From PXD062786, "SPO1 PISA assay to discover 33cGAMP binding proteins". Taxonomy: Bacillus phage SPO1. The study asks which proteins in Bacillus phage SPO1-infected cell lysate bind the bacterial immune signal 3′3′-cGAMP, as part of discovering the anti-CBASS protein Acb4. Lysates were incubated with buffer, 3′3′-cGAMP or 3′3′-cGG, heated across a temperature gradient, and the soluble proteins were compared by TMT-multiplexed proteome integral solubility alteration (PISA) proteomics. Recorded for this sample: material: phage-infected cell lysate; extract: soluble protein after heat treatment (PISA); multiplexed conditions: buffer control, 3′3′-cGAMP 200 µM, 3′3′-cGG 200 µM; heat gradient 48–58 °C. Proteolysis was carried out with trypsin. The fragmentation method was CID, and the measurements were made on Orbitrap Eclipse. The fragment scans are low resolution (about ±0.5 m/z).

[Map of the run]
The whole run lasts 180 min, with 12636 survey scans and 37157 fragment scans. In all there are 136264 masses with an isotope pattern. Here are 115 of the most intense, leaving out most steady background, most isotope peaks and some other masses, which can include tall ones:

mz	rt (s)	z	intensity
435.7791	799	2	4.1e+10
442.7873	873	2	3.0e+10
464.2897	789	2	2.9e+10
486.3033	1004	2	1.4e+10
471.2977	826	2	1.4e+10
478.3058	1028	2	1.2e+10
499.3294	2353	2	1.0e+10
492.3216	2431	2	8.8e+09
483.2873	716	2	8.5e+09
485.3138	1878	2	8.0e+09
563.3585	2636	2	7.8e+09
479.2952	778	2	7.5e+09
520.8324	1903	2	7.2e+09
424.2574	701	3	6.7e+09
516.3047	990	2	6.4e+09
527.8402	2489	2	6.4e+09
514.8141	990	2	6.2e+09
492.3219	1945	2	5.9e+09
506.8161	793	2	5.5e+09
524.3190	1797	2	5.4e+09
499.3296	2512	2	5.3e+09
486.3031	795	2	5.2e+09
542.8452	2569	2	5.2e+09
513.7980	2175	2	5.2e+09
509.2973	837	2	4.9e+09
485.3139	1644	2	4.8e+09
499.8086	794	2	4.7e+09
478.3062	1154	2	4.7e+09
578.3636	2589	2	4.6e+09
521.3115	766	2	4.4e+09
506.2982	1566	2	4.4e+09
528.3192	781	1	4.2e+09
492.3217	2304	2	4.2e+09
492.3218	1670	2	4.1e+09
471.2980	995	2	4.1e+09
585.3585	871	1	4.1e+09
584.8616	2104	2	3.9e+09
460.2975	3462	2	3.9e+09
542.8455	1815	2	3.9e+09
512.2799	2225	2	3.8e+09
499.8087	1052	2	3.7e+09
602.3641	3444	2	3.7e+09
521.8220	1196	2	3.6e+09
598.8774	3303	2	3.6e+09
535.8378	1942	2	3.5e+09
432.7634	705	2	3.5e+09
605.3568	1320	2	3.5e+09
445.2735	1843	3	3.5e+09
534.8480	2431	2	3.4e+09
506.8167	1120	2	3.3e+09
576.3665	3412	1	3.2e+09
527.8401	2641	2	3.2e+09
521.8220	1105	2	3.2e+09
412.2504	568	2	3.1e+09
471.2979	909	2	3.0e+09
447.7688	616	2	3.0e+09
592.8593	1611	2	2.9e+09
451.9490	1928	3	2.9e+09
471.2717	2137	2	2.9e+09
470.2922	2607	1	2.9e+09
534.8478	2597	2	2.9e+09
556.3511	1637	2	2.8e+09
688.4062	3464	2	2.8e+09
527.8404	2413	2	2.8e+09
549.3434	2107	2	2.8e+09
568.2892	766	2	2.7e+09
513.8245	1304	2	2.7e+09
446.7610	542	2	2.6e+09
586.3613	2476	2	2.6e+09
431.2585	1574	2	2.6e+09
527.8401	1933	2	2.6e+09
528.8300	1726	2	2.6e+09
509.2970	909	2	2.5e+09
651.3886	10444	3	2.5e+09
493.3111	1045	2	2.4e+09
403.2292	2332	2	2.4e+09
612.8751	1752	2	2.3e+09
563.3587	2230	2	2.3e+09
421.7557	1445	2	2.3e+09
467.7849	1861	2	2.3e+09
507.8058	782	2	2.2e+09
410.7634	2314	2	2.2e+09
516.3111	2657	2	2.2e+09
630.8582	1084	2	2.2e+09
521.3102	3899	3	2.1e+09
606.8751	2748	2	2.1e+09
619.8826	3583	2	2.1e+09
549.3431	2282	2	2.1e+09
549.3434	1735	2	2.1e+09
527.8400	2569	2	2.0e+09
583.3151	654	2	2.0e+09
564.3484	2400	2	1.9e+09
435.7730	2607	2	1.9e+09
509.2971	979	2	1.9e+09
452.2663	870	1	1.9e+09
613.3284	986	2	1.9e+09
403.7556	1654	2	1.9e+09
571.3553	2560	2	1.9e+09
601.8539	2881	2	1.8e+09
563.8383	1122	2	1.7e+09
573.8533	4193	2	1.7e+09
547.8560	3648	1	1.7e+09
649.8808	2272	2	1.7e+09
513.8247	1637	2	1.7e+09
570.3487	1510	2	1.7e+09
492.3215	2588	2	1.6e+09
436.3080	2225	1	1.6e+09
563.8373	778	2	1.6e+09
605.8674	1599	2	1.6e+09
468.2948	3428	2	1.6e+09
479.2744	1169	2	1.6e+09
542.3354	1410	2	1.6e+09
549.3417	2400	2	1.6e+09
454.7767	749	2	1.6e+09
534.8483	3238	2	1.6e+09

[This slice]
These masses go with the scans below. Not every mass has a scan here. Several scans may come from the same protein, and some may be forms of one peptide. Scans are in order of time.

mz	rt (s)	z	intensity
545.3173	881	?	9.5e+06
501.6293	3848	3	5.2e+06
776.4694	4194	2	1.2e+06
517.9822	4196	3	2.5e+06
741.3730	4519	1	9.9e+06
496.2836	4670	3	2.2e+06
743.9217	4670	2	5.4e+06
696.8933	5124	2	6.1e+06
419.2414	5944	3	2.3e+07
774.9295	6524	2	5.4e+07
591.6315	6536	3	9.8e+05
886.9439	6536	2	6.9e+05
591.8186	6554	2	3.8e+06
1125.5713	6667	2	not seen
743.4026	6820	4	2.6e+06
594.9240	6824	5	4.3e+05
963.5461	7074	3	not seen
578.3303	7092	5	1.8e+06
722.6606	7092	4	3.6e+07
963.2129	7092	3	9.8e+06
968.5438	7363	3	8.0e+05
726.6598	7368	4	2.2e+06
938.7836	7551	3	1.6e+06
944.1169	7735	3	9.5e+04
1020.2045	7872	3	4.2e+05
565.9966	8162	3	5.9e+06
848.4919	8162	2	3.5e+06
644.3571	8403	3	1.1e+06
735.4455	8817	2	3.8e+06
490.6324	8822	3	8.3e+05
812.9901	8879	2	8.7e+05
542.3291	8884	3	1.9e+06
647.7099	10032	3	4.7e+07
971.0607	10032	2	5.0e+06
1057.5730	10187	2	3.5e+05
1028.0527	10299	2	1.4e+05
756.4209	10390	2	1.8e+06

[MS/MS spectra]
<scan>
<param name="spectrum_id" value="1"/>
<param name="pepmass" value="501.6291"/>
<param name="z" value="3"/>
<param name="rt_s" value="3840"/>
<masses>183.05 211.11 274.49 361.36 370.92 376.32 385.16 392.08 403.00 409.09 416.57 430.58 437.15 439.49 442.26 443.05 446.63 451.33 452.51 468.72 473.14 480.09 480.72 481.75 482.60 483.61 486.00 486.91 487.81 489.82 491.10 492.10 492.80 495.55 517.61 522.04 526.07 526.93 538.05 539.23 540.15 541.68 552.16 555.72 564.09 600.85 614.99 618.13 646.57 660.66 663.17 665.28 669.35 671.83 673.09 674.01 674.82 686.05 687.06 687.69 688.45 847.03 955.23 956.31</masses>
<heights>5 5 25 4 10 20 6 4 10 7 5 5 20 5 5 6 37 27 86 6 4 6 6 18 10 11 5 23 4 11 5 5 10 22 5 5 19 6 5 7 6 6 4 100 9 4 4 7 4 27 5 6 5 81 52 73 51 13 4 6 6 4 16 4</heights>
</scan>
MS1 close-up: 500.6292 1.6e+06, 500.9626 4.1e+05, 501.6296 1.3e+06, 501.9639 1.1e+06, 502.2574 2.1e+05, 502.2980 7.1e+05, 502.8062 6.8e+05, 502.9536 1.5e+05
Peak annotations: no ion series assigned
Interpretation: no peptide assigned

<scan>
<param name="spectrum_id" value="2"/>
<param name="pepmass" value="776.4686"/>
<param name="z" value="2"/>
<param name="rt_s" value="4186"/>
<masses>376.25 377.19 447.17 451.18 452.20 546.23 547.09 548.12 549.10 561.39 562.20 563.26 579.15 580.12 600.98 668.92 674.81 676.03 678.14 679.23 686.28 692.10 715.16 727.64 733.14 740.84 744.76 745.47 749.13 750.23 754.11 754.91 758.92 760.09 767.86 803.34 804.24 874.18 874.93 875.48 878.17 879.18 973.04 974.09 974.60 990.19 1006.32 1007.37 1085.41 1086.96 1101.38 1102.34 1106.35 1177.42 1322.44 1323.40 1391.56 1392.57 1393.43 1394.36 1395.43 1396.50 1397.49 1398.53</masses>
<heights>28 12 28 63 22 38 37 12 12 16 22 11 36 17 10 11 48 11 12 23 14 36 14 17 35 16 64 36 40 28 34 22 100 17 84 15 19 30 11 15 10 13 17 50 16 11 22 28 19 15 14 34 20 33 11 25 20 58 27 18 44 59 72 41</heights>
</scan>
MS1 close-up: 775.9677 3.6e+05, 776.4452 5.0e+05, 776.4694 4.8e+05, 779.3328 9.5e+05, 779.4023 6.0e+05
Peak annotations:
| m/z | ion |
|---|---|
| 451.18 | y1 +K(+304.21) |
| 579.15 | y2 +Q |
| 678.14 | y3 +V |
| 749.13 | y4 +A |
| 878.17 | y5 +E |
| 1006.32 | y6 +Q |
| 376.25 | b1 +(+304.21)-A |
| 447.17 | b2 +A |
| 546.23 | b3 +V |
| 803.34 | b5 +QE |
| 874.18 | b6 +A |
| 1101.38 | b8 +VQ |
| 561.39 | y2-H2O |
| 562.20 | y2-NH3 |
| 452.20 | y1 M+1 |
| 563.26 | y2-NH3 M+1 |
| 580.12 | y2 M+1 |
Interpretation: (+304.21)-AAVQEAVQK(+304.21)
Confidence: 99%

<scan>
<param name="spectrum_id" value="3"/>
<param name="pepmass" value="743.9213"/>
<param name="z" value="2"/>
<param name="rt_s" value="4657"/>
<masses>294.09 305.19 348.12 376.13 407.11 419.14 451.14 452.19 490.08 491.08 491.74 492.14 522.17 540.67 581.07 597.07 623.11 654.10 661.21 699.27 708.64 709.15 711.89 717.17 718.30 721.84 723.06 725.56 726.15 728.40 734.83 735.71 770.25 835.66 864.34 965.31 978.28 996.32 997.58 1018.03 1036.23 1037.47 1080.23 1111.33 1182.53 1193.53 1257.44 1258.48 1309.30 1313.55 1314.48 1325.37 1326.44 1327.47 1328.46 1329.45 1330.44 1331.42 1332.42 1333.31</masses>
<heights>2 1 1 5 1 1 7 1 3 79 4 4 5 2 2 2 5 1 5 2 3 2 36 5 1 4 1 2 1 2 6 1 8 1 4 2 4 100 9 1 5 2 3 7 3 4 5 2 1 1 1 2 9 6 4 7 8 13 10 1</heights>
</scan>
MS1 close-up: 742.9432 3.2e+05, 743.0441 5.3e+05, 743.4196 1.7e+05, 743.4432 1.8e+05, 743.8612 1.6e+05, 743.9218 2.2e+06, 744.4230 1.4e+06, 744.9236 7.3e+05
Peak annotations:
| m/z | ion |
|---|---|
| 451.14 | y1 +K(+304.21) |
| 522.17 | y2 +A |
| 623.11 | y3 +T |
| 770.25 | y4 +F |
| 996.32 | y6 +PE |
| 1111.33 | y7 +D |
| 376.13 | b1 +(+304.21)-A |
| 491.08 | b2 +D |
| 717.17 | b4 +PE |
| 864.34 | b5 +F |
| 965.31 | b6 +T |
| 1036.23 | b7 +A |
| 978.28 | y6-H2O |
| 699.27 | b4-H2O |
| 734.83 | precursor-H2O²⁺ |
| 452.19 | y1 M+1 |
| 718.30 | b4 M+1 |
Interpretation: (+304.21)-ADPEFTAK(+304.21)
Confidence: 99%

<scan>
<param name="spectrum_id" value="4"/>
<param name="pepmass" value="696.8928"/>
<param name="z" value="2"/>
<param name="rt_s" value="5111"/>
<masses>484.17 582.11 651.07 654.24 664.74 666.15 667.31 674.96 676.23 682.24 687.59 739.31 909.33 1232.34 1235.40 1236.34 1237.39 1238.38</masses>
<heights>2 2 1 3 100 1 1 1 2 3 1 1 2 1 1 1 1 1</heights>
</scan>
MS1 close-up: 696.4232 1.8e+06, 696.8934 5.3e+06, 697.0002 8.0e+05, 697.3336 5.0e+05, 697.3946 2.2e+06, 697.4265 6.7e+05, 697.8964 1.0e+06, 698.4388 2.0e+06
Peak annotations:
| m/z | ion |
|---|---|
| 484.17 | y4 |
| 654.24 | y6 +GI |
| 909.33 | b6 |
Interpretation: (+304.21)-AM(+15.99)SEGIPVIR
Confidence: 60%

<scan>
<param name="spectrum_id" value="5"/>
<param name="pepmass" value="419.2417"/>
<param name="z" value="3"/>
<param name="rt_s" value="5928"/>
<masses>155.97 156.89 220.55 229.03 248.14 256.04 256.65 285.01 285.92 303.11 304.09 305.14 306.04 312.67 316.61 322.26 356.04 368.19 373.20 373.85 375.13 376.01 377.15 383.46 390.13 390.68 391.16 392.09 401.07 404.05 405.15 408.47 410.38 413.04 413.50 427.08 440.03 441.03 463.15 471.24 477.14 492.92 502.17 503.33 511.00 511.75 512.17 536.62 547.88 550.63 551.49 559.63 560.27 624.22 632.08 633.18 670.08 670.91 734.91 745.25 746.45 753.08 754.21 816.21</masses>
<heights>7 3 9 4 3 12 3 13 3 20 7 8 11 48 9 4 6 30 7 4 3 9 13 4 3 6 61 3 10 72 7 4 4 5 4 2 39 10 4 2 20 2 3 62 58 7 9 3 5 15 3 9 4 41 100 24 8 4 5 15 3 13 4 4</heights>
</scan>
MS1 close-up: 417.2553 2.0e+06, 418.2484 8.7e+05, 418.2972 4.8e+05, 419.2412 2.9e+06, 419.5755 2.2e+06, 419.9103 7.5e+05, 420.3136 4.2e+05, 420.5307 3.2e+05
Peak annotations:
| m/z | ion |
|---|---|
| 155.97 | y1 +H |
| 303.11 | y2 +F |
| 440.03 | y3 +H |
| 220.55 | y3²⁺ |
| 511.00 | y4 +A |
| 256.04 | y4²⁺ |
| 624.22 | y5 +L |
| 312.67 | y5²⁺ |
| 753.08 | y6 +E |
| 377.15 | y6²⁺ |
| 404.05 | b1 +(+304.21)-V |
| 503.33 | b2 +V |
| 632.08 | b3 +E |
| 316.61 | b3²⁺ |
| 745.25 | b4 +L |
| 816.21 | b5 +A |
| 477.14 | b6²⁺ +H |
| 550.63 | b7²⁺ +F |
| 368.19 | y6-H2O²⁺ |
| 376.01 | a1 |
| 285.01 | y2-H2O or y7³⁺ |
| 405.15 | b1 M+1 |
| 441.03 | y3 M+1 |
| 633.18 | b3 M+1 |
| 746.45 | b4 M+1 |
| 754.21 | y6 M+1 |
Interpretation: (+304.21)-VVELAHFH
Confidence: 99%

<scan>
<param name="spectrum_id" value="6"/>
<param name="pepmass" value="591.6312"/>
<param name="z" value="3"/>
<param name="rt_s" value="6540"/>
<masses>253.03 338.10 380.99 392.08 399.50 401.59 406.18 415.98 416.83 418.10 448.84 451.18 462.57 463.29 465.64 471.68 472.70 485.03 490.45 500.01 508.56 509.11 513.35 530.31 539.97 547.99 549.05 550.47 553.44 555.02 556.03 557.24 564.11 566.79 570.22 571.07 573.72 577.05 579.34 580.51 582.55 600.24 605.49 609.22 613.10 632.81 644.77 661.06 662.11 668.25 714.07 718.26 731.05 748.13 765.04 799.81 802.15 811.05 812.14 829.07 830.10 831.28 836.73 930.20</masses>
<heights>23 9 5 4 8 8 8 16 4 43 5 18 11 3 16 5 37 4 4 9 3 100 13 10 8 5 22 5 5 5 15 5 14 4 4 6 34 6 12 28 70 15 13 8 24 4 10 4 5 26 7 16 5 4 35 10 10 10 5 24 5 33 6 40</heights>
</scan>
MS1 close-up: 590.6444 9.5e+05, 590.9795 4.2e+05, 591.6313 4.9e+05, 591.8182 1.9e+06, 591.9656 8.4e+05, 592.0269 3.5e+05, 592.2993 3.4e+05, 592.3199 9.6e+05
Peak annotations:
| m/z | ion |
|---|---|
| 338.10 | y2 +YR |
| 485.03 | y3 +M(+15.99) |
| 556.03 | y4 +A |
| 613.10 | y5 +G |
| 829.07 | y7 +DT |
| 471.68 | y8²⁺ +I |
| 392.08 | b1 +(+304.21)-S |
| 668.25 | b3 +YI |
| 831.28 | b4 +Y |
| 472.70 | b5²⁺ +I |
| 530.31 | b6²⁺ +D |
| 609.22 | b8²⁺ +TG |
| 644.77 | b9²⁺ +A |
| 718.26 | b10²⁺ +M(+15.99) |
| 799.81 | b11²⁺ +Y |
| 462.57 | y8-H2O²⁺ |
| 600.24 | b8-H2O²⁺ |
| 830.10 | y7 M+1 |
Interpretation: (+304.21)-SYIYIDTGAM(+15.99)YR
Confidence: 99%

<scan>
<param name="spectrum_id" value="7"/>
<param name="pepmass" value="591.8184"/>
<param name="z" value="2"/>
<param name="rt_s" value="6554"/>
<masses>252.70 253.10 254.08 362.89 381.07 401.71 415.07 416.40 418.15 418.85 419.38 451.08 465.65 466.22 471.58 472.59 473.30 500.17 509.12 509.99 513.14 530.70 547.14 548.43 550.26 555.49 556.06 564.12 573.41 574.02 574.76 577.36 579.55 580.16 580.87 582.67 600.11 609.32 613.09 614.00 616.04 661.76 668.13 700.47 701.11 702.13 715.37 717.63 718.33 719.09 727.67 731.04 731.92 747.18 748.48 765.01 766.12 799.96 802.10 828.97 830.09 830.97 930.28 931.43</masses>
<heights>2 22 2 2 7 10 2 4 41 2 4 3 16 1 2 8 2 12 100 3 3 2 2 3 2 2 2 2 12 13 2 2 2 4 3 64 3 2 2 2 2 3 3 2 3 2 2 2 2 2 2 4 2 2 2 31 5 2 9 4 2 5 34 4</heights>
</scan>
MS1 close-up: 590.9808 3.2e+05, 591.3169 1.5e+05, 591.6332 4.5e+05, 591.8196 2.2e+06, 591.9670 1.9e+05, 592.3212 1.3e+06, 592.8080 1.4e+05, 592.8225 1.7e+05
Peak annotations:
| m/z | ion |
|---|---|
| 253.10 | y2 +SF |
| 381.07 | y3 +Q |
| 668.13 | y6 +TDA |
| 765.01 | y7 +P |
| 418.15 | b1 +(+304.21)-I |
| 802.10 | b5 |
| 930.28 | b6 +Q |
| 747.18 | y7-H2O |
| 582.67 | precursor-H2O²⁺ |
| 766.12 | y7 M+1 |
| 931.43 | b6 M+1 |
Interpretation: (+304.21)-IPTDAQSF
Confidence: 98%

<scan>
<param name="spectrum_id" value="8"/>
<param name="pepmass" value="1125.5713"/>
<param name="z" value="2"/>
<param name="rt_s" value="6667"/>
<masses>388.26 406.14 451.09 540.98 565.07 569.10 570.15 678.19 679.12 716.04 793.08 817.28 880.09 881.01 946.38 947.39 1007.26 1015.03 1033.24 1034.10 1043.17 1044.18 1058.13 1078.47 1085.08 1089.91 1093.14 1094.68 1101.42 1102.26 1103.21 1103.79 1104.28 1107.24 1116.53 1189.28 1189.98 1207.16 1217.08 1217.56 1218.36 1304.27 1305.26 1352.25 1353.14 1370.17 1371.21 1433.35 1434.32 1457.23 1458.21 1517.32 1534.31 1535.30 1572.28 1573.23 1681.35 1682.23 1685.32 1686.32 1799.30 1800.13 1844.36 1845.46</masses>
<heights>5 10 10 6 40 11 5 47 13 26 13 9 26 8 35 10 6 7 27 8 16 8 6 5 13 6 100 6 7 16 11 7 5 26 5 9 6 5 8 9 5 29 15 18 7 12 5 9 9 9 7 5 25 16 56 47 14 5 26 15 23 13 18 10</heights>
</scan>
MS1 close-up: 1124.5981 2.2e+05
Peak annotations:
| m/z | ion |
|---|---|
| 451.09 | y1 +K(+304.21) |
| 565.07 | y2 +N |
| 678.19 | y3 +I |
| 793.08 | y4 +D |
| 880.09 | y5 +S |
| 1043.17 | y6 +Y |
| 1304.27 | y9 +SSS |
| 1433.35 | y10 +E |
| 1534.31 | y11 +T |
| 1681.35 | y12 +F |
| 406.14 | b1 +(+304.21)-T |
| 569.10 | b2 +Y |
| 716.04 | b3 +F |
| 817.28 | b4 +T |
| 946.38 | b5 +E |
| 1033.24 | b6 +S |
| 1207.16 | b8 +SS |
| 1370.17 | b9 +Y |
| 1457.23 | b10 +S |
| 1572.28 | b11 +D |
| 1685.32 | b12 +I |
| 1517.32 | y11-NH3 |
| 1015.03 | b6-H2O |
| 1102.26 | b7-H2O |
| 1189.28 | b8-H2O |
| 1352.25 | b9-H2O |
| 540.98 | a2 |
| 570.15 | b2 M+1 |
| 679.12 | y3 M+1 |
| 881.01 | y5 M+1 |
| 947.39 | b5 M+1 |
| 1034.10 | b6 M+1 |
| 1044.18 | y6 M+1 |
| 1103.21 | b7-H2O M+1 |
| 1305.26 | y9 M+1 |
| 1353.14 | b9-H2O M+1 |
| 1371.21 | b9 M+1 |
| 1434.32 | y10 M+1 |
| 1458.21 | b10 M+1 |
| 1535.30 | y11 M+1 |
| 1573.23 | b11 M+1 |
| 1682.23 | y12 M+1 |
| 1686.32 | b12 M+1 |
Interpretation: (+304.21)-TYFTESSSYSDINK(+304.21)
Confidence: 99%

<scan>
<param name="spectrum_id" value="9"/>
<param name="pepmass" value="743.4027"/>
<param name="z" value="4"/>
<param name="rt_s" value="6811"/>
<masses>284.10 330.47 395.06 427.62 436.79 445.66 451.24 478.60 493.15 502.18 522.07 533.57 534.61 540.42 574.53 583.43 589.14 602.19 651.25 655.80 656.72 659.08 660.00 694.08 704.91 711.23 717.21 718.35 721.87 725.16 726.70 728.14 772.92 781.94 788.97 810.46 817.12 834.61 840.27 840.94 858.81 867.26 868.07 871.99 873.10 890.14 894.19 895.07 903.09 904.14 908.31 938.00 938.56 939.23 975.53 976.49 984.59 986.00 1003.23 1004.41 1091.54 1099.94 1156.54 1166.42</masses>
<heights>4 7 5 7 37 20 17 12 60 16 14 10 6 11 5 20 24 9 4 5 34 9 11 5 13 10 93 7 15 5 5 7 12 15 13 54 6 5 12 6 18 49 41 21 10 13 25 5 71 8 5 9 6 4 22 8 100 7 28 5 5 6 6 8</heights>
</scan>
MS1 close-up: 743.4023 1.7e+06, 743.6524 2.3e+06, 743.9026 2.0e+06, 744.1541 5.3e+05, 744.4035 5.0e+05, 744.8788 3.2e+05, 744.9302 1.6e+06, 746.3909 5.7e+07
Peak annotations:
| m/z | ion |
|---|---|
| 451.24 | y1 +K(+304.21) |
| 522.07 | y2 +A |
| 659.08 | y3 +H |
| 717.21 | y10²⁺ |
| 781.94 | y11²⁺ +E |
| 810.46 | y12²⁺ +G |
| 540.42 | y12³⁺ |
| 867.26 | y13²⁺ +N |
| 903.09 | y14²⁺ +A |
| 602.19 | y14³⁺ |
| 984.59 | y15²⁺ +Y |
| 656.72 | y15³⁺ |
| 1091.54 | y17²⁺ +TI |
| 589.14 | b3 +(+304.21)-GVQ |
| 660.00 | b4 +A |
| 890.14 | b6 +ET |
| 445.66 | b6²⁺ |
| 1003.23 | b7 +I |
| 502.18 | b7²⁺ |
| 1166.42 | b8 +Y |
| 704.91 | b11²⁺ +ANG |
| 1004.41 | b7 M+1 |
Interpretation: (+304.21)-GVQAETIYANGEPAHEILNHAK(+304.21)
Confidence: 99%

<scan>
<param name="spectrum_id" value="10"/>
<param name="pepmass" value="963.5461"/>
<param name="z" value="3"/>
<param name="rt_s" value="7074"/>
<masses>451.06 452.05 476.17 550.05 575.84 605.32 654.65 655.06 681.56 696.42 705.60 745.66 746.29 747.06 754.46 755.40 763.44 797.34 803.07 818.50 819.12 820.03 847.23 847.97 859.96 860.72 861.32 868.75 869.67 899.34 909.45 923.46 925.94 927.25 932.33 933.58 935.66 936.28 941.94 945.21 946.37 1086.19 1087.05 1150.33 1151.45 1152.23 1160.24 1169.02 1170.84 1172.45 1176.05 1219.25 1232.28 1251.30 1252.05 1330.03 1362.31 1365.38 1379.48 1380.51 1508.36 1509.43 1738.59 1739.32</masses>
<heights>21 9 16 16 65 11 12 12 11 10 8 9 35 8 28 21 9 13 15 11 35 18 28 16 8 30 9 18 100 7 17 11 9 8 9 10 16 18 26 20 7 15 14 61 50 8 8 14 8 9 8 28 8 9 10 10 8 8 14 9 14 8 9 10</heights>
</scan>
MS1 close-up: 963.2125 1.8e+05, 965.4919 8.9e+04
Peak annotations:
| m/z | ion |
|---|---|
| 451.06 | y1 +K(+304.21) |
| 550.05 | y2 +V |
| 1150.33 | y8 |
| 575.84 | y8²⁺ |
| 1251.30 | y9 +T |
| 1379.48 | y10 +Q |
| 476.17 | b3²⁺ +(+304.21)-K(+304.21)VD |
| 605.32 | b5²⁺ +EE |
| 654.65 | b6²⁺ +V |
| 705.60 | b7²⁺ +T |
| 819.12 | b9²⁺ +VQ |
| 869.67 | b10²⁺ +T |
| 1219.25 | b17²⁺ |
| 1160.24 | b16-H2O²⁺ |
| 923.46 | a3 |
| 452.05 | y1 M+1 |
| 1151.45 | y8 M+1 |
| 1380.51 | y10 M+1 |
Interpretation: (+304.21)-K(+304.21)VDEEVTVQTPGGEM(+15.99)LVK(+304.21) isolated at M+1
Confidence: 90%
Not ruled out: (+304.21)-K(+304.21)VDEEVTVQTP(+15.99)GGEMLVK(+304.21) isolated at M+1 - 5%
Positional isomers that this scan does not fully resolve.

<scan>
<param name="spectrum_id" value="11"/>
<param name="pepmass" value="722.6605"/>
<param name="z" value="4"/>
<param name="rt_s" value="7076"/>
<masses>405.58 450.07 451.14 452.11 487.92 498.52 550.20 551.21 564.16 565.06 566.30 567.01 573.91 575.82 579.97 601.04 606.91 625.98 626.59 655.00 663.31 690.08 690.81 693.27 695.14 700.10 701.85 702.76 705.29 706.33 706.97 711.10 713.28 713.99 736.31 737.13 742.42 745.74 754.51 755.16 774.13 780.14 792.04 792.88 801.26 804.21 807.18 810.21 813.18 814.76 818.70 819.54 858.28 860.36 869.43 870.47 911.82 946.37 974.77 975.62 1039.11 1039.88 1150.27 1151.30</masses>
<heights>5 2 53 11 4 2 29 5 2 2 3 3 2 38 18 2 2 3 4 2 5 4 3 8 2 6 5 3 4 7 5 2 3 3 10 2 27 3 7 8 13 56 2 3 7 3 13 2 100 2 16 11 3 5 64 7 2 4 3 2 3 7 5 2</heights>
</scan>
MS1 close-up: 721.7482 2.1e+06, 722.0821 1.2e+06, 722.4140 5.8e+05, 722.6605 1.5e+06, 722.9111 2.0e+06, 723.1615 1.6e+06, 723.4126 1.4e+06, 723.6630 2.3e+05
Peak annotations:
| m/z | ion |
|---|---|
| 451.14 | y1 +K(+304.21) |
| 550.20 | y2 +V |
| 663.31 | y3 +L |
| 575.82 | y8²⁺ |
| 818.70 | b9²⁺ |
| 869.43 | b10²⁺ +T |
| 946.37 | b12²⁺ +PG |
| 452.11 | y1 M+1 |
| 551.21 | y2 M+1 |
Interpretation: (+304.21)-K(+304.21)VDEEVTVQTPGGEM(+15.99)LVK(+304.21)
Confidence: 99%

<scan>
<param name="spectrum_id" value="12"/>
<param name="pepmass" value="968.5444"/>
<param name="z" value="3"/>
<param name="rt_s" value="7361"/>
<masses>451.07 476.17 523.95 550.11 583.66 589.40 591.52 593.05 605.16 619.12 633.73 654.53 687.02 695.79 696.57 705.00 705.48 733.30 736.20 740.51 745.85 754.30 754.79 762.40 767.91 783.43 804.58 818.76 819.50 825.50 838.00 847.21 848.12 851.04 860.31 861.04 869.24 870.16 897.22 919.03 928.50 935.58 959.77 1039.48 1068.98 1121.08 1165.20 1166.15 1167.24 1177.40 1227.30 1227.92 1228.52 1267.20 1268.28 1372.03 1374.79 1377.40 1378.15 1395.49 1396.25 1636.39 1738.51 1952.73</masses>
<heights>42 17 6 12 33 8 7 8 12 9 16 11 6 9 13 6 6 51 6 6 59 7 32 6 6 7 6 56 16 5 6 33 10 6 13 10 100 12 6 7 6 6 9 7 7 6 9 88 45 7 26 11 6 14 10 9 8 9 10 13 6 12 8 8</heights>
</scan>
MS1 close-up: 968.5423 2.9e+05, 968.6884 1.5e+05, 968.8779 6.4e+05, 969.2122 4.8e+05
Compared with scan 11, the neutral mass is about 16.00 Da heavier. The peaks in common include scan 11's b9²⁺, b10²⁺, y1 and y2. Moved by the same mass, divided by the ion's charge: that scan's y8²⁺ to 583.66.
Peak annotations:
| m/z | ion |
|---|---|
| 451.07 | y1 +K(+304.21) |
| 550.11 | y2 +V |
| 583.66 | y8²⁺ |
| 1395.49 | y10 +QT |
| 1952.73 | y15 |
| 476.17 | b3²⁺ +(+304.21)-K(+304.21)VD |
| 605.16 | b5²⁺ +EE |
| 654.53 | b6²⁺ +V |
| 754.79 | b8²⁺ +TV |
| 818.76 | b9²⁺ +Q |
| 869.24 | b10²⁺ +T |
| 1039.48 | b14²⁺ |
| 1121.08 | b15²⁺ +M(+31.99) |
| 1177.40 | b16²⁺ +L |
| 1227.30 | b17²⁺ +V |
| 745.85 | b8-H2O²⁺ |
| 860.31 | b10-H2O²⁺ |
Interpretation: (+304.21)-K(+304.21)VDEEVTVQTPGGEM(+31.99)LVK(+304.21)
Confidence: 90%

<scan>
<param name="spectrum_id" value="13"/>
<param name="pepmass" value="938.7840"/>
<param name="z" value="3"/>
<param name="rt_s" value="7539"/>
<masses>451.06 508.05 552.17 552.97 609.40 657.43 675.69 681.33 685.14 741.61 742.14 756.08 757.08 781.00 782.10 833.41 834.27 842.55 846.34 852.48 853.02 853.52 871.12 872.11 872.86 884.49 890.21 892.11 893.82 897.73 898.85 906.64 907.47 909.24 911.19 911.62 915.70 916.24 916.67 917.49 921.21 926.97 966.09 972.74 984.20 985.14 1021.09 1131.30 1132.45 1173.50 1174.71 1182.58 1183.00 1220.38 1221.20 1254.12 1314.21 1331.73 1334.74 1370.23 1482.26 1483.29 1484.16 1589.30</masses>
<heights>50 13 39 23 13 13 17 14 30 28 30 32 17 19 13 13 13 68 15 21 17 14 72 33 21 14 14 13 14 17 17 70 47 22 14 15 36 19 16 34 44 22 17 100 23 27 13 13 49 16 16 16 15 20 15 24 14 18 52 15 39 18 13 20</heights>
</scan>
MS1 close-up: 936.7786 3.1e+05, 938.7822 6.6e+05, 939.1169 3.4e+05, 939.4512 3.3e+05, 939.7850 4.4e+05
Peak annotations:
| m/z | ion |
|---|---|
| 451.06 | y1 +K(+304.21) |
| 552.17 | y2 +T |
| 756.08 | y4 +GM(+15.99) |
| 871.12 | y5 +D |
| 984.20 | y6 +I |
| 1131.30 | y7 +F |
| 781.00 | b4 |
| 909.24 | b5 +Q |
| 1254.12 | b8 +TDE |
| 685.14 | b9²⁺ +D |
| 1482.26 | b10 +I |
| 741.61 | b10²⁺ |
| 842.55 | b12²⁺ +NS |
| 915.70 | b13²⁺ +F |
| 972.74 | b14²⁺ +I |
| 1182.58 | b18²⁺ |
| 893.82 | y13-H2O²⁺ |
| 892.11 | b5-NH3 |
| 906.64 | b13-H2O²⁺ |
| 1173.50 | b18-H2O²⁺ |
| 1132.45 | b17²⁺ or y17-H2O²⁺ |
| 757.08 | y4 M+1 |
| 872.11 | y5 M+1 |
| 1483.29 | b10 M+1 |
Interpretation: (+304.21)-NNTM(+15.99)QTDEDINSFIDGM(+15.99)TK(+304.21)
Confidence: 99%

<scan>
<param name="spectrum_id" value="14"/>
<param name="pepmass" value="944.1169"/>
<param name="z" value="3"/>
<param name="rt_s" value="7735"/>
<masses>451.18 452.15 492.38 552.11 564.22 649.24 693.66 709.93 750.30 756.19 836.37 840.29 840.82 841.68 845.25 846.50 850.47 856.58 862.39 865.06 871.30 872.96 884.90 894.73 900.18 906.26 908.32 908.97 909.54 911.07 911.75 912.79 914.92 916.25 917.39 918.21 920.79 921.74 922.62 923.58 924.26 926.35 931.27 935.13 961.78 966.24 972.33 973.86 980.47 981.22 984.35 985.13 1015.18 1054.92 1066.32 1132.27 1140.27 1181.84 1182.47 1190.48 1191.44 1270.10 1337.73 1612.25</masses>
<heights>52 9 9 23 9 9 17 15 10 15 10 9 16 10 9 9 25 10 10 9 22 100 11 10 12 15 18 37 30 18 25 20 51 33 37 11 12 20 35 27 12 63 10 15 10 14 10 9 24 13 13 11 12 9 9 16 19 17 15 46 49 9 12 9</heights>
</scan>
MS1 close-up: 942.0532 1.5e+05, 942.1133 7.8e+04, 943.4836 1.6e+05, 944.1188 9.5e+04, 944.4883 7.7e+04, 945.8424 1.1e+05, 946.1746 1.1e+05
Peak annotations:
| m/z | ion |
|---|---|
| 451.18 | y1 +K(+304.21) |
| 552.11 | y2 +T |
| 756.19 | y4 +GM(+15.99) |
| 871.30 | y5 +D |
| 984.35 | y6 +I |
| 845.25 | y12²⁺ |
| 693.66 | b9²⁺ |
| 850.47 | b12²⁺ +INS |
| 924.26 | b13²⁺ +F |
| 980.47 | b14²⁺ +I |
| 1066.32 | b16²⁺ +DG |
| 1190.48 | b18²⁺ +M(+15.99)T |
| 908.32 | b5-NH3 |
| 914.92 | b13-H2O²⁺ |
| 1140.27 | b17²⁺ or y17-H2O²⁺ |
| 452.15 | y1 M+1 |
Interpretation: (+304.21)-NNTM(+31.99)QTDEDINSFIDGM(+15.99)TK(+304.21)
Confidence: 35%

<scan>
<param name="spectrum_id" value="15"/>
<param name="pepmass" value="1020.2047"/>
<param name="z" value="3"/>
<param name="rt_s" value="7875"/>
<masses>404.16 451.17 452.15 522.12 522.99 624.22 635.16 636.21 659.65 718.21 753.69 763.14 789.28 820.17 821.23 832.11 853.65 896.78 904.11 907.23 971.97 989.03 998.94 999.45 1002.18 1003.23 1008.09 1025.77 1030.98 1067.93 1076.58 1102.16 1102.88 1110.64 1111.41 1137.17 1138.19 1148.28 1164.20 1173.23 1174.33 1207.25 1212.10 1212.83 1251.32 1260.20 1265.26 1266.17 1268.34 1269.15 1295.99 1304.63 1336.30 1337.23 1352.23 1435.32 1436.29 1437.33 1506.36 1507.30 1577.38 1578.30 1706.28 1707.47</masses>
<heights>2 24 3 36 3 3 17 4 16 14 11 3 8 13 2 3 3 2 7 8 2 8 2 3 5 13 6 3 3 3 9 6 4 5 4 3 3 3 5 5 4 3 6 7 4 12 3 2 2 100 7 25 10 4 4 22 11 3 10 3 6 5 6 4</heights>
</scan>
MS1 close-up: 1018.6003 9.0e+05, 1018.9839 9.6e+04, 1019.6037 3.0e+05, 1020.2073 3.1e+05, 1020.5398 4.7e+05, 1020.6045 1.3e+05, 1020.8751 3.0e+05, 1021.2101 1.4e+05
Peak annotations:
| m/z | ion |
|---|---|
| 451.17 | y1 +K(+304.21) |
| 522.12 | y2 +A |
| 635.16 | y3 +I |
| 763.14 | y4 +Q |
| 820.17 | y5 +G |
| 907.23 | y6 +S |
| 1137.17 | y8 +ET |
| 1251.32 | y9 +N |
| 404.16 | b1 +(+304.21)-V |
| 1164.20 | b8 |
| 1265.26 | b9 +T |
| 1336.30 | b10 +A |
| 1435.32 | b11 +V |
| 718.21 | b11²⁺ |
| 1506.36 | b12 +A |
| 753.69 | b12²⁺ |
| 1577.38 | b13 +A |
| 789.28 | b13²⁺ |
| 904.11 | b15²⁺ +ET |
| 1025.77 | b17²⁺ +NE |
| 1076.58 | b18²⁺ +T |
| 1148.28 | b20²⁺ +SG |
| 1269.15 | b22²⁺ +QI |
| 1304.63 | b23²⁺ +A |
| 452.15 | y1 M+1 |
| 522.99 | y2 M+1 |
| 636.21 | y3 M+1 |
| 821.23 | y5 M+1 |
| 1138.19 | y8 M+1 |
| 1266.17 | b9 M+1 |
| 1337.23 | b10 M+1 |
| 1436.29 | b11 M+1 |
| 1507.30 | b12 M+1 |
| 1578.30 | b13 M+1 |
Interpretation: (+304.21)-VSDTSEQLTAVAAETNETSGQIAK(+304.21)
Confidence: 99%

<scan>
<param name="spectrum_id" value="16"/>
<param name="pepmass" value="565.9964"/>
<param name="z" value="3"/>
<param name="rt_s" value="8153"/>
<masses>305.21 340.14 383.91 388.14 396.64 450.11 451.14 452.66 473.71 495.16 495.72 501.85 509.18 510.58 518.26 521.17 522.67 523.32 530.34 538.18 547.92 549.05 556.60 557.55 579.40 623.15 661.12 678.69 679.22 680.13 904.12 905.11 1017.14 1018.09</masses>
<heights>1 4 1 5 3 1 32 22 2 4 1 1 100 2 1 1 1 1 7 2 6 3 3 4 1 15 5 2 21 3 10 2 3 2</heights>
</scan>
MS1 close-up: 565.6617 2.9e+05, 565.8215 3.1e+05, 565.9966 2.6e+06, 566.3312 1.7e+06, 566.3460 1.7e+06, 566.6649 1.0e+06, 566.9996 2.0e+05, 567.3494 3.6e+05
Peak annotations:
| m/z | ion |
|---|---|
| 451.14 | y1 +K(+304.21) |
| 679.22 | y3 +LD |
| 340.14 | y3²⁺ |
| 396.64 | y4²⁺ +I |
| 547.92 | b2 +(+304.21)-NE |
| 904.12 | b5 +INE |
| 452.66 | b5²⁺ |
| 509.18 | b6²⁺ +I |
| 623.15 | b8²⁺ +LD |
| 556.60 | b7-H2O²⁺ |
| 680.13 | y3 M+1 |
| 905.11 | b5 M+1 |
Interpretation: (+304.21)-NEINEILDK(+304.21)
Confidence: 99%

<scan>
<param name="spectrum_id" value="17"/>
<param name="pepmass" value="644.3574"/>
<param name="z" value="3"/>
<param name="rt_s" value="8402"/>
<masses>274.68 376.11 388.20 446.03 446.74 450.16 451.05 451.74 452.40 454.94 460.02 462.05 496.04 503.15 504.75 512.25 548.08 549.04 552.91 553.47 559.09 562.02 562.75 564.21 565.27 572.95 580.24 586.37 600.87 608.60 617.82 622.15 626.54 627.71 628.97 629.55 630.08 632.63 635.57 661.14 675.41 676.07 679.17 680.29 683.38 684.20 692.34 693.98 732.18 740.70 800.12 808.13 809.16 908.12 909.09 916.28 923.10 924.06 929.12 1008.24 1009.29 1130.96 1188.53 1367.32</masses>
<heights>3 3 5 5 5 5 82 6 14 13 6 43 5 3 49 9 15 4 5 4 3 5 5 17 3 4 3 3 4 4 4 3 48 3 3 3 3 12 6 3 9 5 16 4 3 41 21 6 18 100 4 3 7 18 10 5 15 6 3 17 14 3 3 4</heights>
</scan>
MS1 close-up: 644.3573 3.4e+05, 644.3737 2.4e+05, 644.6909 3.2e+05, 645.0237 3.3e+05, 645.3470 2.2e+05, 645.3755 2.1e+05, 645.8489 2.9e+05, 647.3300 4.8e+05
Peak annotations:
| m/z | ion |
|---|---|
| 451.05 | y1 +K(+304.21) |
| 564.21 | y2 +L |
| 679.17 | y3 +D |
| 808.13 | y4 +E |
| 462.05 | y5²⁺ +N |
| 512.25 | y6²⁺ +T |
| 809.16 | b4 |
| 454.94 | b5²⁺ +V |
| 626.54 | b8²⁺ +TNE |
| 1367.32 | b9 +D |
| 684.20 | b9²⁺ |
| 740.70 | b10²⁺ +L |
| 661.14 | y3-H2O |
| 496.04 | b6-H2O²⁺ |
| 675.41 | y9²⁺ or b9-H2O²⁺ |
| 732.18 | b10-H2O²⁺ or b10-NH3²⁺ |
| 565.27 | y2 M+1 |
| 680.29 | y3 M+1 |
Interpretation: (+304.21)-EFIDVTNEDLK(+304.21)
Confidence: 99%

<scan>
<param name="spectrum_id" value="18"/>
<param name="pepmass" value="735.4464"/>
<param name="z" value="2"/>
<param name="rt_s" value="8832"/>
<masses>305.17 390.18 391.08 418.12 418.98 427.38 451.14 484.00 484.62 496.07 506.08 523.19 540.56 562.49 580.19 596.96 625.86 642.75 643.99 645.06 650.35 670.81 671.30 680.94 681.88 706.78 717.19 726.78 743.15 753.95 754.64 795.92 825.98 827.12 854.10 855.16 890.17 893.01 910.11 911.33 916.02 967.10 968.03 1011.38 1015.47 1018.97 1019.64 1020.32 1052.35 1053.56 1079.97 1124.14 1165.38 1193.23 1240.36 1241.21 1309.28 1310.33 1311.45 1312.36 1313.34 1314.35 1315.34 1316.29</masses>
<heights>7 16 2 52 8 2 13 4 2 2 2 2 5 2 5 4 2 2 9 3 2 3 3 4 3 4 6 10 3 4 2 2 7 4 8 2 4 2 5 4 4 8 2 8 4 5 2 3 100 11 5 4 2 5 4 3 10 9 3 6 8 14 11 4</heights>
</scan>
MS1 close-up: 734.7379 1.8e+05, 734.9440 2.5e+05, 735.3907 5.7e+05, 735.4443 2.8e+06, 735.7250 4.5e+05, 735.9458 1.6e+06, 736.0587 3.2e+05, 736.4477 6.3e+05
Peak annotations:
| m/z | ion |
|---|---|
| 451.14 | y1 +K(+304.21) |
| 580.19 | y2 +E |
| 1052.35 | y6 |
| 418.12 | b1 +(+304.21)-L |
| 390.18 | a1 |
| 418.98 | b1 M+1 |
Interpretation: (+304.21)-LPEVFEK(+304.21)
Confidence: 85%

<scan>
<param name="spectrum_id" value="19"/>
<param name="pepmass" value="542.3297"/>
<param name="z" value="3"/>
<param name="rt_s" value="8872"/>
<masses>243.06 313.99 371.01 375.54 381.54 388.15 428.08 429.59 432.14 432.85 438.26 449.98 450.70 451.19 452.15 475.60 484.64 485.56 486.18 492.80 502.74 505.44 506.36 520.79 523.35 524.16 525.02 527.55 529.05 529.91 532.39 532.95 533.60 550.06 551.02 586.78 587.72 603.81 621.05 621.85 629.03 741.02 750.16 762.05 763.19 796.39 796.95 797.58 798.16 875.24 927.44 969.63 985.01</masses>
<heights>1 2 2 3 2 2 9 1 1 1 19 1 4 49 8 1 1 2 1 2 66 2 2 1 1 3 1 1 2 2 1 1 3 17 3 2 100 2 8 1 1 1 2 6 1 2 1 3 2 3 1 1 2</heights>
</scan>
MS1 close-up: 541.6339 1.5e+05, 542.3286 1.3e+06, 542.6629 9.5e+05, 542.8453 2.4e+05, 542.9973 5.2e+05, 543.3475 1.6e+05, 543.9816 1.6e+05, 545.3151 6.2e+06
Peak annotations:
| m/z | ion |
|---|---|
| 451.19 | y1 +K(+304.21) |
| 550.06 | y2 +V |
| 621.05 | y3 +A |
| 750.16 | y4 +E |
| 375.54 | y4²⁺ |
| 762.05 | b5 |
| 381.54 | b5²⁺ |
| 875.24 | b6 +L |
| 438.26 | b6²⁺ |
| 502.74 | b7²⁺ +E |
| 587.72 | b9²⁺ +AV |
| 529.05 | b8-H2O²⁺ |
| 452.15 | y1 M+1 |
| 551.02 | y2 M+1 |
| 763.19 | b5 M+1 |
Interpretation: (+304.21)-AADSILEAVK(+304.21)
Confidence: 99%

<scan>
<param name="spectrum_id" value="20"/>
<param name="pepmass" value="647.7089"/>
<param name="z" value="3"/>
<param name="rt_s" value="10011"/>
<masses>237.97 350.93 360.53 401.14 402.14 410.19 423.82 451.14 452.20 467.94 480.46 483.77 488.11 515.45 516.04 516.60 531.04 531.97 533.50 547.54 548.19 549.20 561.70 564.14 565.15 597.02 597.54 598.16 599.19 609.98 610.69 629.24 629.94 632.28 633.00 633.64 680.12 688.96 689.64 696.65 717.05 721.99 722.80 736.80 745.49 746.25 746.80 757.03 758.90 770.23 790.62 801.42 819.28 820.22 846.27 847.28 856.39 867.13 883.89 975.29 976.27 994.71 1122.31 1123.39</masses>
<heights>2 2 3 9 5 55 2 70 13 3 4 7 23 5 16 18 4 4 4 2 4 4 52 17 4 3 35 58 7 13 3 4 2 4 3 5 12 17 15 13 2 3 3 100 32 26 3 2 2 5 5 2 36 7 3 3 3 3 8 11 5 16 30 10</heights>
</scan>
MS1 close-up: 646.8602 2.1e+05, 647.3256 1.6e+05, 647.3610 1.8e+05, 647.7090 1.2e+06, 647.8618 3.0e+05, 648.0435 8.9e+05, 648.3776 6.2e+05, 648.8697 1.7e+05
Peak annotations:
| m/z | ion |
|---|---|
| 451.14 | y1 +K(+304.21) |
| 564.14 | y2 +L |
| 819.28 | y5 +PAS |
| 410.19 | y5²⁺ |
| 483.77 | y6²⁺ +F |
| 548.19 | y7²⁺ +E |
| 846.27 | b5 |
| 975.29 | b6 +E |
| 488.11 | b6²⁺ |
| 1122.31 | b7 +F |
| 561.70 | b7²⁺ |
| 609.98 | b8²⁺ +P |
| 688.96 | b10²⁺ +AS |
| 745.49 | b11²⁺ +L |
| 680.12 | b10-H2O²⁺ |
| 736.80 | b11-H2O²⁺ |
| 452.20 | y1 M+1 |
| 565.15 | y2 M+1 |
| 820.22 | y5 M+1 |
| 976.27 | b6 M+1 |
| 1123.39 | b7 M+1 |
Interpretation: (+304.21)-GEIIEEFPASLK(+304.21)
Confidence: 99%

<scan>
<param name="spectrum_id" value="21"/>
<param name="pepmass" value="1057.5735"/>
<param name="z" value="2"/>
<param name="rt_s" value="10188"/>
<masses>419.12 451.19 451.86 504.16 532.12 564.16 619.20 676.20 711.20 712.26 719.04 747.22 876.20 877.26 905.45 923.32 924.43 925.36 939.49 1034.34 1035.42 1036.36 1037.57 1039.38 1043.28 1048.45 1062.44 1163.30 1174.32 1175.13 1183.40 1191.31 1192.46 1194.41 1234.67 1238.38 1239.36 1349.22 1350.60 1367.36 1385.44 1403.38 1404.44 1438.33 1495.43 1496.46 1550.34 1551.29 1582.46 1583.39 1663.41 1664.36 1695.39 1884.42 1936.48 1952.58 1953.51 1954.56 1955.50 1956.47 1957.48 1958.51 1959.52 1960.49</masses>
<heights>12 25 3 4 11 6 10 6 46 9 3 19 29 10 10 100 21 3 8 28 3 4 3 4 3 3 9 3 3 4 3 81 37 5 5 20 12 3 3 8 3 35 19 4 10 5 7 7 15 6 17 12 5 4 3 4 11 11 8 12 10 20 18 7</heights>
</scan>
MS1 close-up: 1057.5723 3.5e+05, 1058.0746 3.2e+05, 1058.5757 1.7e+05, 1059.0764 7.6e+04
Peak annotations:
| m/z | ion |
|---|---|
| 451.19 | y1 +K(+304.21) |
| 564.16 | y2 +L |
| 711.20 | y3 +F |
| 923.32 | y5 +PD |
| 1238.38 | y7 +WE |
| 1367.36 | y8 +E |
| 1495.43 | y10 +GA |
| 1582.46 | y11 +S |
| 419.12 | b1 +(+304.21)-N |
| 532.12 | b2 +I |
| 619.20 | b3 +S |
| 676.20 | b4 +G |
| 747.22 | b5 +A |
| 876.20 | b6 +E |
| 1062.44 | b7 +W |
| 1191.31 | b8 +E |
| 1403.38 | b10 +PD |
| 1174.32 | b8-NH3 |
| 1385.44 | b10-H2O |
| 504.16 | a2 |
| 1163.30 | a8 |
| 1034.34 | y6-H2O or a7 |
| 1048.45 | precursor-H2O²⁺ |
| 712.26 | y3 M+1 |
| 877.26 | b6 M+1 |
| 924.43 | y5 M+1 |
| 1192.46 | b8 M+1 |
| 1239.36 | y7 M+1 |
| 1404.44 | b10 M+1 |
| 1496.46 | y10 M+1 |
| 1583.39 | y11 M+1 |
Interpretation: (+304.21)-NISGAEWEPDFLK(+304.21)
Confidence: 99%

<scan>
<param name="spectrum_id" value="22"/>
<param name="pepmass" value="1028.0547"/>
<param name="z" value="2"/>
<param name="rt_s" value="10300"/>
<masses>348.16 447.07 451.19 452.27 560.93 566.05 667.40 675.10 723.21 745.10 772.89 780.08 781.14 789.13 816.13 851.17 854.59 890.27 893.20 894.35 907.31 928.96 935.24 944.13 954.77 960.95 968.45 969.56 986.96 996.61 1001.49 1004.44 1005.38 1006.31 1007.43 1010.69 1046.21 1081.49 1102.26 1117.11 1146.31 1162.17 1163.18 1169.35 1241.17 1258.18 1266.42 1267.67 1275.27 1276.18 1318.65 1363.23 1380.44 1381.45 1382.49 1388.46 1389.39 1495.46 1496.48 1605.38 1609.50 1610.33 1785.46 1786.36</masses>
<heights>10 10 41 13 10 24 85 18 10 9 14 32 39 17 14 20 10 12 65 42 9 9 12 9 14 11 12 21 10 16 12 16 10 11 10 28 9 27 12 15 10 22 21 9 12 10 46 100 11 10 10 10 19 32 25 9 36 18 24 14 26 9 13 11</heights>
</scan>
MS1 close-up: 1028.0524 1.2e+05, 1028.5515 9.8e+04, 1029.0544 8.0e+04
Peak annotations:
| m/z | ion |
|---|---|
| 451.19 | y1 +K(+304.21) |
| 566.05 | y2 +D |
| 667.40 | y3 +T |
| 780.08 | y4 +I |
| 893.20 | y5 +L |
| 1006.31 | y6 +I |
| 1169.35 | y7 +Y |
| 1266.42 | y8 +P |
| 1380.44 | y9 +N |
| 1495.46 | y10 +D |
| 447.07 | b4 |
| 675.10 | b6 +LD |
| 789.13 | b7 +N |
| 1162.17 | b10 +PYI |
| 1275.27 | b11 +L |
| 1388.46 | b12 +I |
| 1258.18 | b11-NH3 |
| 452.27 | y1 M+1 |
| 894.35 | y5 M+1 |
| 1276.18 | b11 M+1 |
Interpretation: M(+15.99)EAVLDNPYILITDK(+304.21)
Confidence: 99%

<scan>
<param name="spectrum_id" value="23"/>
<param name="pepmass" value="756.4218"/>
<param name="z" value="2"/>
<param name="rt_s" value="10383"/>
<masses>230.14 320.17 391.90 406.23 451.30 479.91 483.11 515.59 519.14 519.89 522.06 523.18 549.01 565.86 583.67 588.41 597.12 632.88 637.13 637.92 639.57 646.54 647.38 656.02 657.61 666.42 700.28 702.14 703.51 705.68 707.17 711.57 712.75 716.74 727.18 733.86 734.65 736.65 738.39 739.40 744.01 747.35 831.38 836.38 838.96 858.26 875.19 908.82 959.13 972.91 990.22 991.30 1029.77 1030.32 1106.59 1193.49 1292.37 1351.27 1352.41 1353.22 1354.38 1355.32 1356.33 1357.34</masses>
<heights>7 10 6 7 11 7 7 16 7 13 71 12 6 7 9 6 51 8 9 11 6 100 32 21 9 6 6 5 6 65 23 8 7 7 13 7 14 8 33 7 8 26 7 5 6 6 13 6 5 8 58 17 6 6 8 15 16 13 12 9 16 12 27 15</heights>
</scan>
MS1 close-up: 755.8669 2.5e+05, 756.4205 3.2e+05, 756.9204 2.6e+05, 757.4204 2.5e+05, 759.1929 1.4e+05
Peak annotations:
| m/z | ion |
|---|---|
| 522.06 | y4 |
| 637.13 | y5 +D |
| 406.23 | b1 +(+304.21)-T |
| 519.89 | b2 +N |
| 875.19 | b5 +LLE |
| 990.22 | b6 +D |
| 391.90 | y3-NH3 |
| 858.26 | b5-NH3 |
| 747.35 | precursor-H2O²⁺ |
| 523.18 | y4 M+1 |
| 991.30 | b6 M+1 |
Interpretation: (+304.21)-TNLLEDLSFR
Confidence: 85%

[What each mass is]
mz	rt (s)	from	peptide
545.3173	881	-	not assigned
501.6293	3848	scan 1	not assigned
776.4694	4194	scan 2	(+304.21)-AAVQEAVQK(+304.21)
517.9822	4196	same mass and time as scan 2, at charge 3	(+304.21)-AAVQEAVQK(+304.21)
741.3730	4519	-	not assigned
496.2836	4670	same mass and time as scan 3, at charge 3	(+304.21)-ADPEFTAK(+304.21)
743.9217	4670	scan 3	(+304.21)-ADPEFTAK(+304.21)
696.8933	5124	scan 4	(+304.21)-AM(+15.99)SEGIPVIR (uncertain)
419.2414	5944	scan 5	(+304.21)-VVELAHFH
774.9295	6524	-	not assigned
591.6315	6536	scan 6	(+304.21)-SYIYIDTGAM(+15.99)YR
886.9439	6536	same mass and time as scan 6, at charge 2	(+304.21)-SYIYIDTGAM(+15.99)YR
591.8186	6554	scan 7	(+304.21)-IPTDAQSF
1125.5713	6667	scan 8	(+304.21)-TYFTESSSYSDINK(+304.21)
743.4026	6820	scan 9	(+304.21)-GVQAETIYANGEPAHEILNHAK(+304.21)
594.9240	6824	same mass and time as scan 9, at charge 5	(+304.21)-GVQAETIYANGEPAHEILNHAK(+304.21)
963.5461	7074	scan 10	(+304.21)-K(+304.21)VDEEVTVQTPGGEM(+15.99)LVK(+304.21) isolated at M+1 (site uncertain)
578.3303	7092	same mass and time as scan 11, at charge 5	(+304.21)-K(+304.21)VDEEVTVQTPGGEM(+15.99)LVK(+304.21)
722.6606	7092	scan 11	(+304.21)-K(+304.21)VDEEVTVQTPGGEM(+15.99)LVK(+304.21)
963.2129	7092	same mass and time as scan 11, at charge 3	(+304.21)-K(+304.21)VDEEVTVQTPGGEM(+15.99)LVK(+304.21)
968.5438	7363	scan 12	(+304.21)-K(+304.21)VDEEVTVQTPGGEM(+31.99)LVK(+304.21)
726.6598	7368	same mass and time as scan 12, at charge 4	(+304.21)-K(+304.21)VDEEVTVQTPGGEM(+31.99)LVK(+304.21)
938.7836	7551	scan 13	(+304.21)-NNTM(+15.99)QTDEDINSFIDGM(+15.99)TK(+304.21)
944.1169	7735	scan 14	(+304.21)-NNTM(+31.99)QTDEDINSFIDGM(+15.99)TK(+304.21) (only a guess)
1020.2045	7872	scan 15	(+304.21)-VSDTSEQLTAVAAETNETSGQIAK(+304.21)
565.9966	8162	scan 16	(+304.21)-NEINEILDK(+304.21)
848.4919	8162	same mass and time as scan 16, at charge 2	(+304.21)-NEINEILDK(+304.21)
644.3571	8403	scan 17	(+304.21)-EFIDVTNEDLK(+304.21)
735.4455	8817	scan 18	(+304.21)-LPEVFEK(+304.21)
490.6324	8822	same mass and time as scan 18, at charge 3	(+304.21)-LPEVFEK(+304.21)
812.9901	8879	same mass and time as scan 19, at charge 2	(+304.21)-AADSILEAVK(+304.21)
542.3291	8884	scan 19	(+304.21)-AADSILEAVK(+304.21)
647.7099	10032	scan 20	(+304.21)-GEIIEEFPASLK(+304.21)
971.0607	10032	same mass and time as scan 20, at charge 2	(+304.21)-GEIIEEFPASLK(+304.21)
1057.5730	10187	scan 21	(+304.21)-NISGAEWEPDFLK(+304.21)
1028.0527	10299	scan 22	M(+15.99)EAVLDNPYILITDK(+304.21)
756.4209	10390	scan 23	(+304.21)-TNLLEDLSFR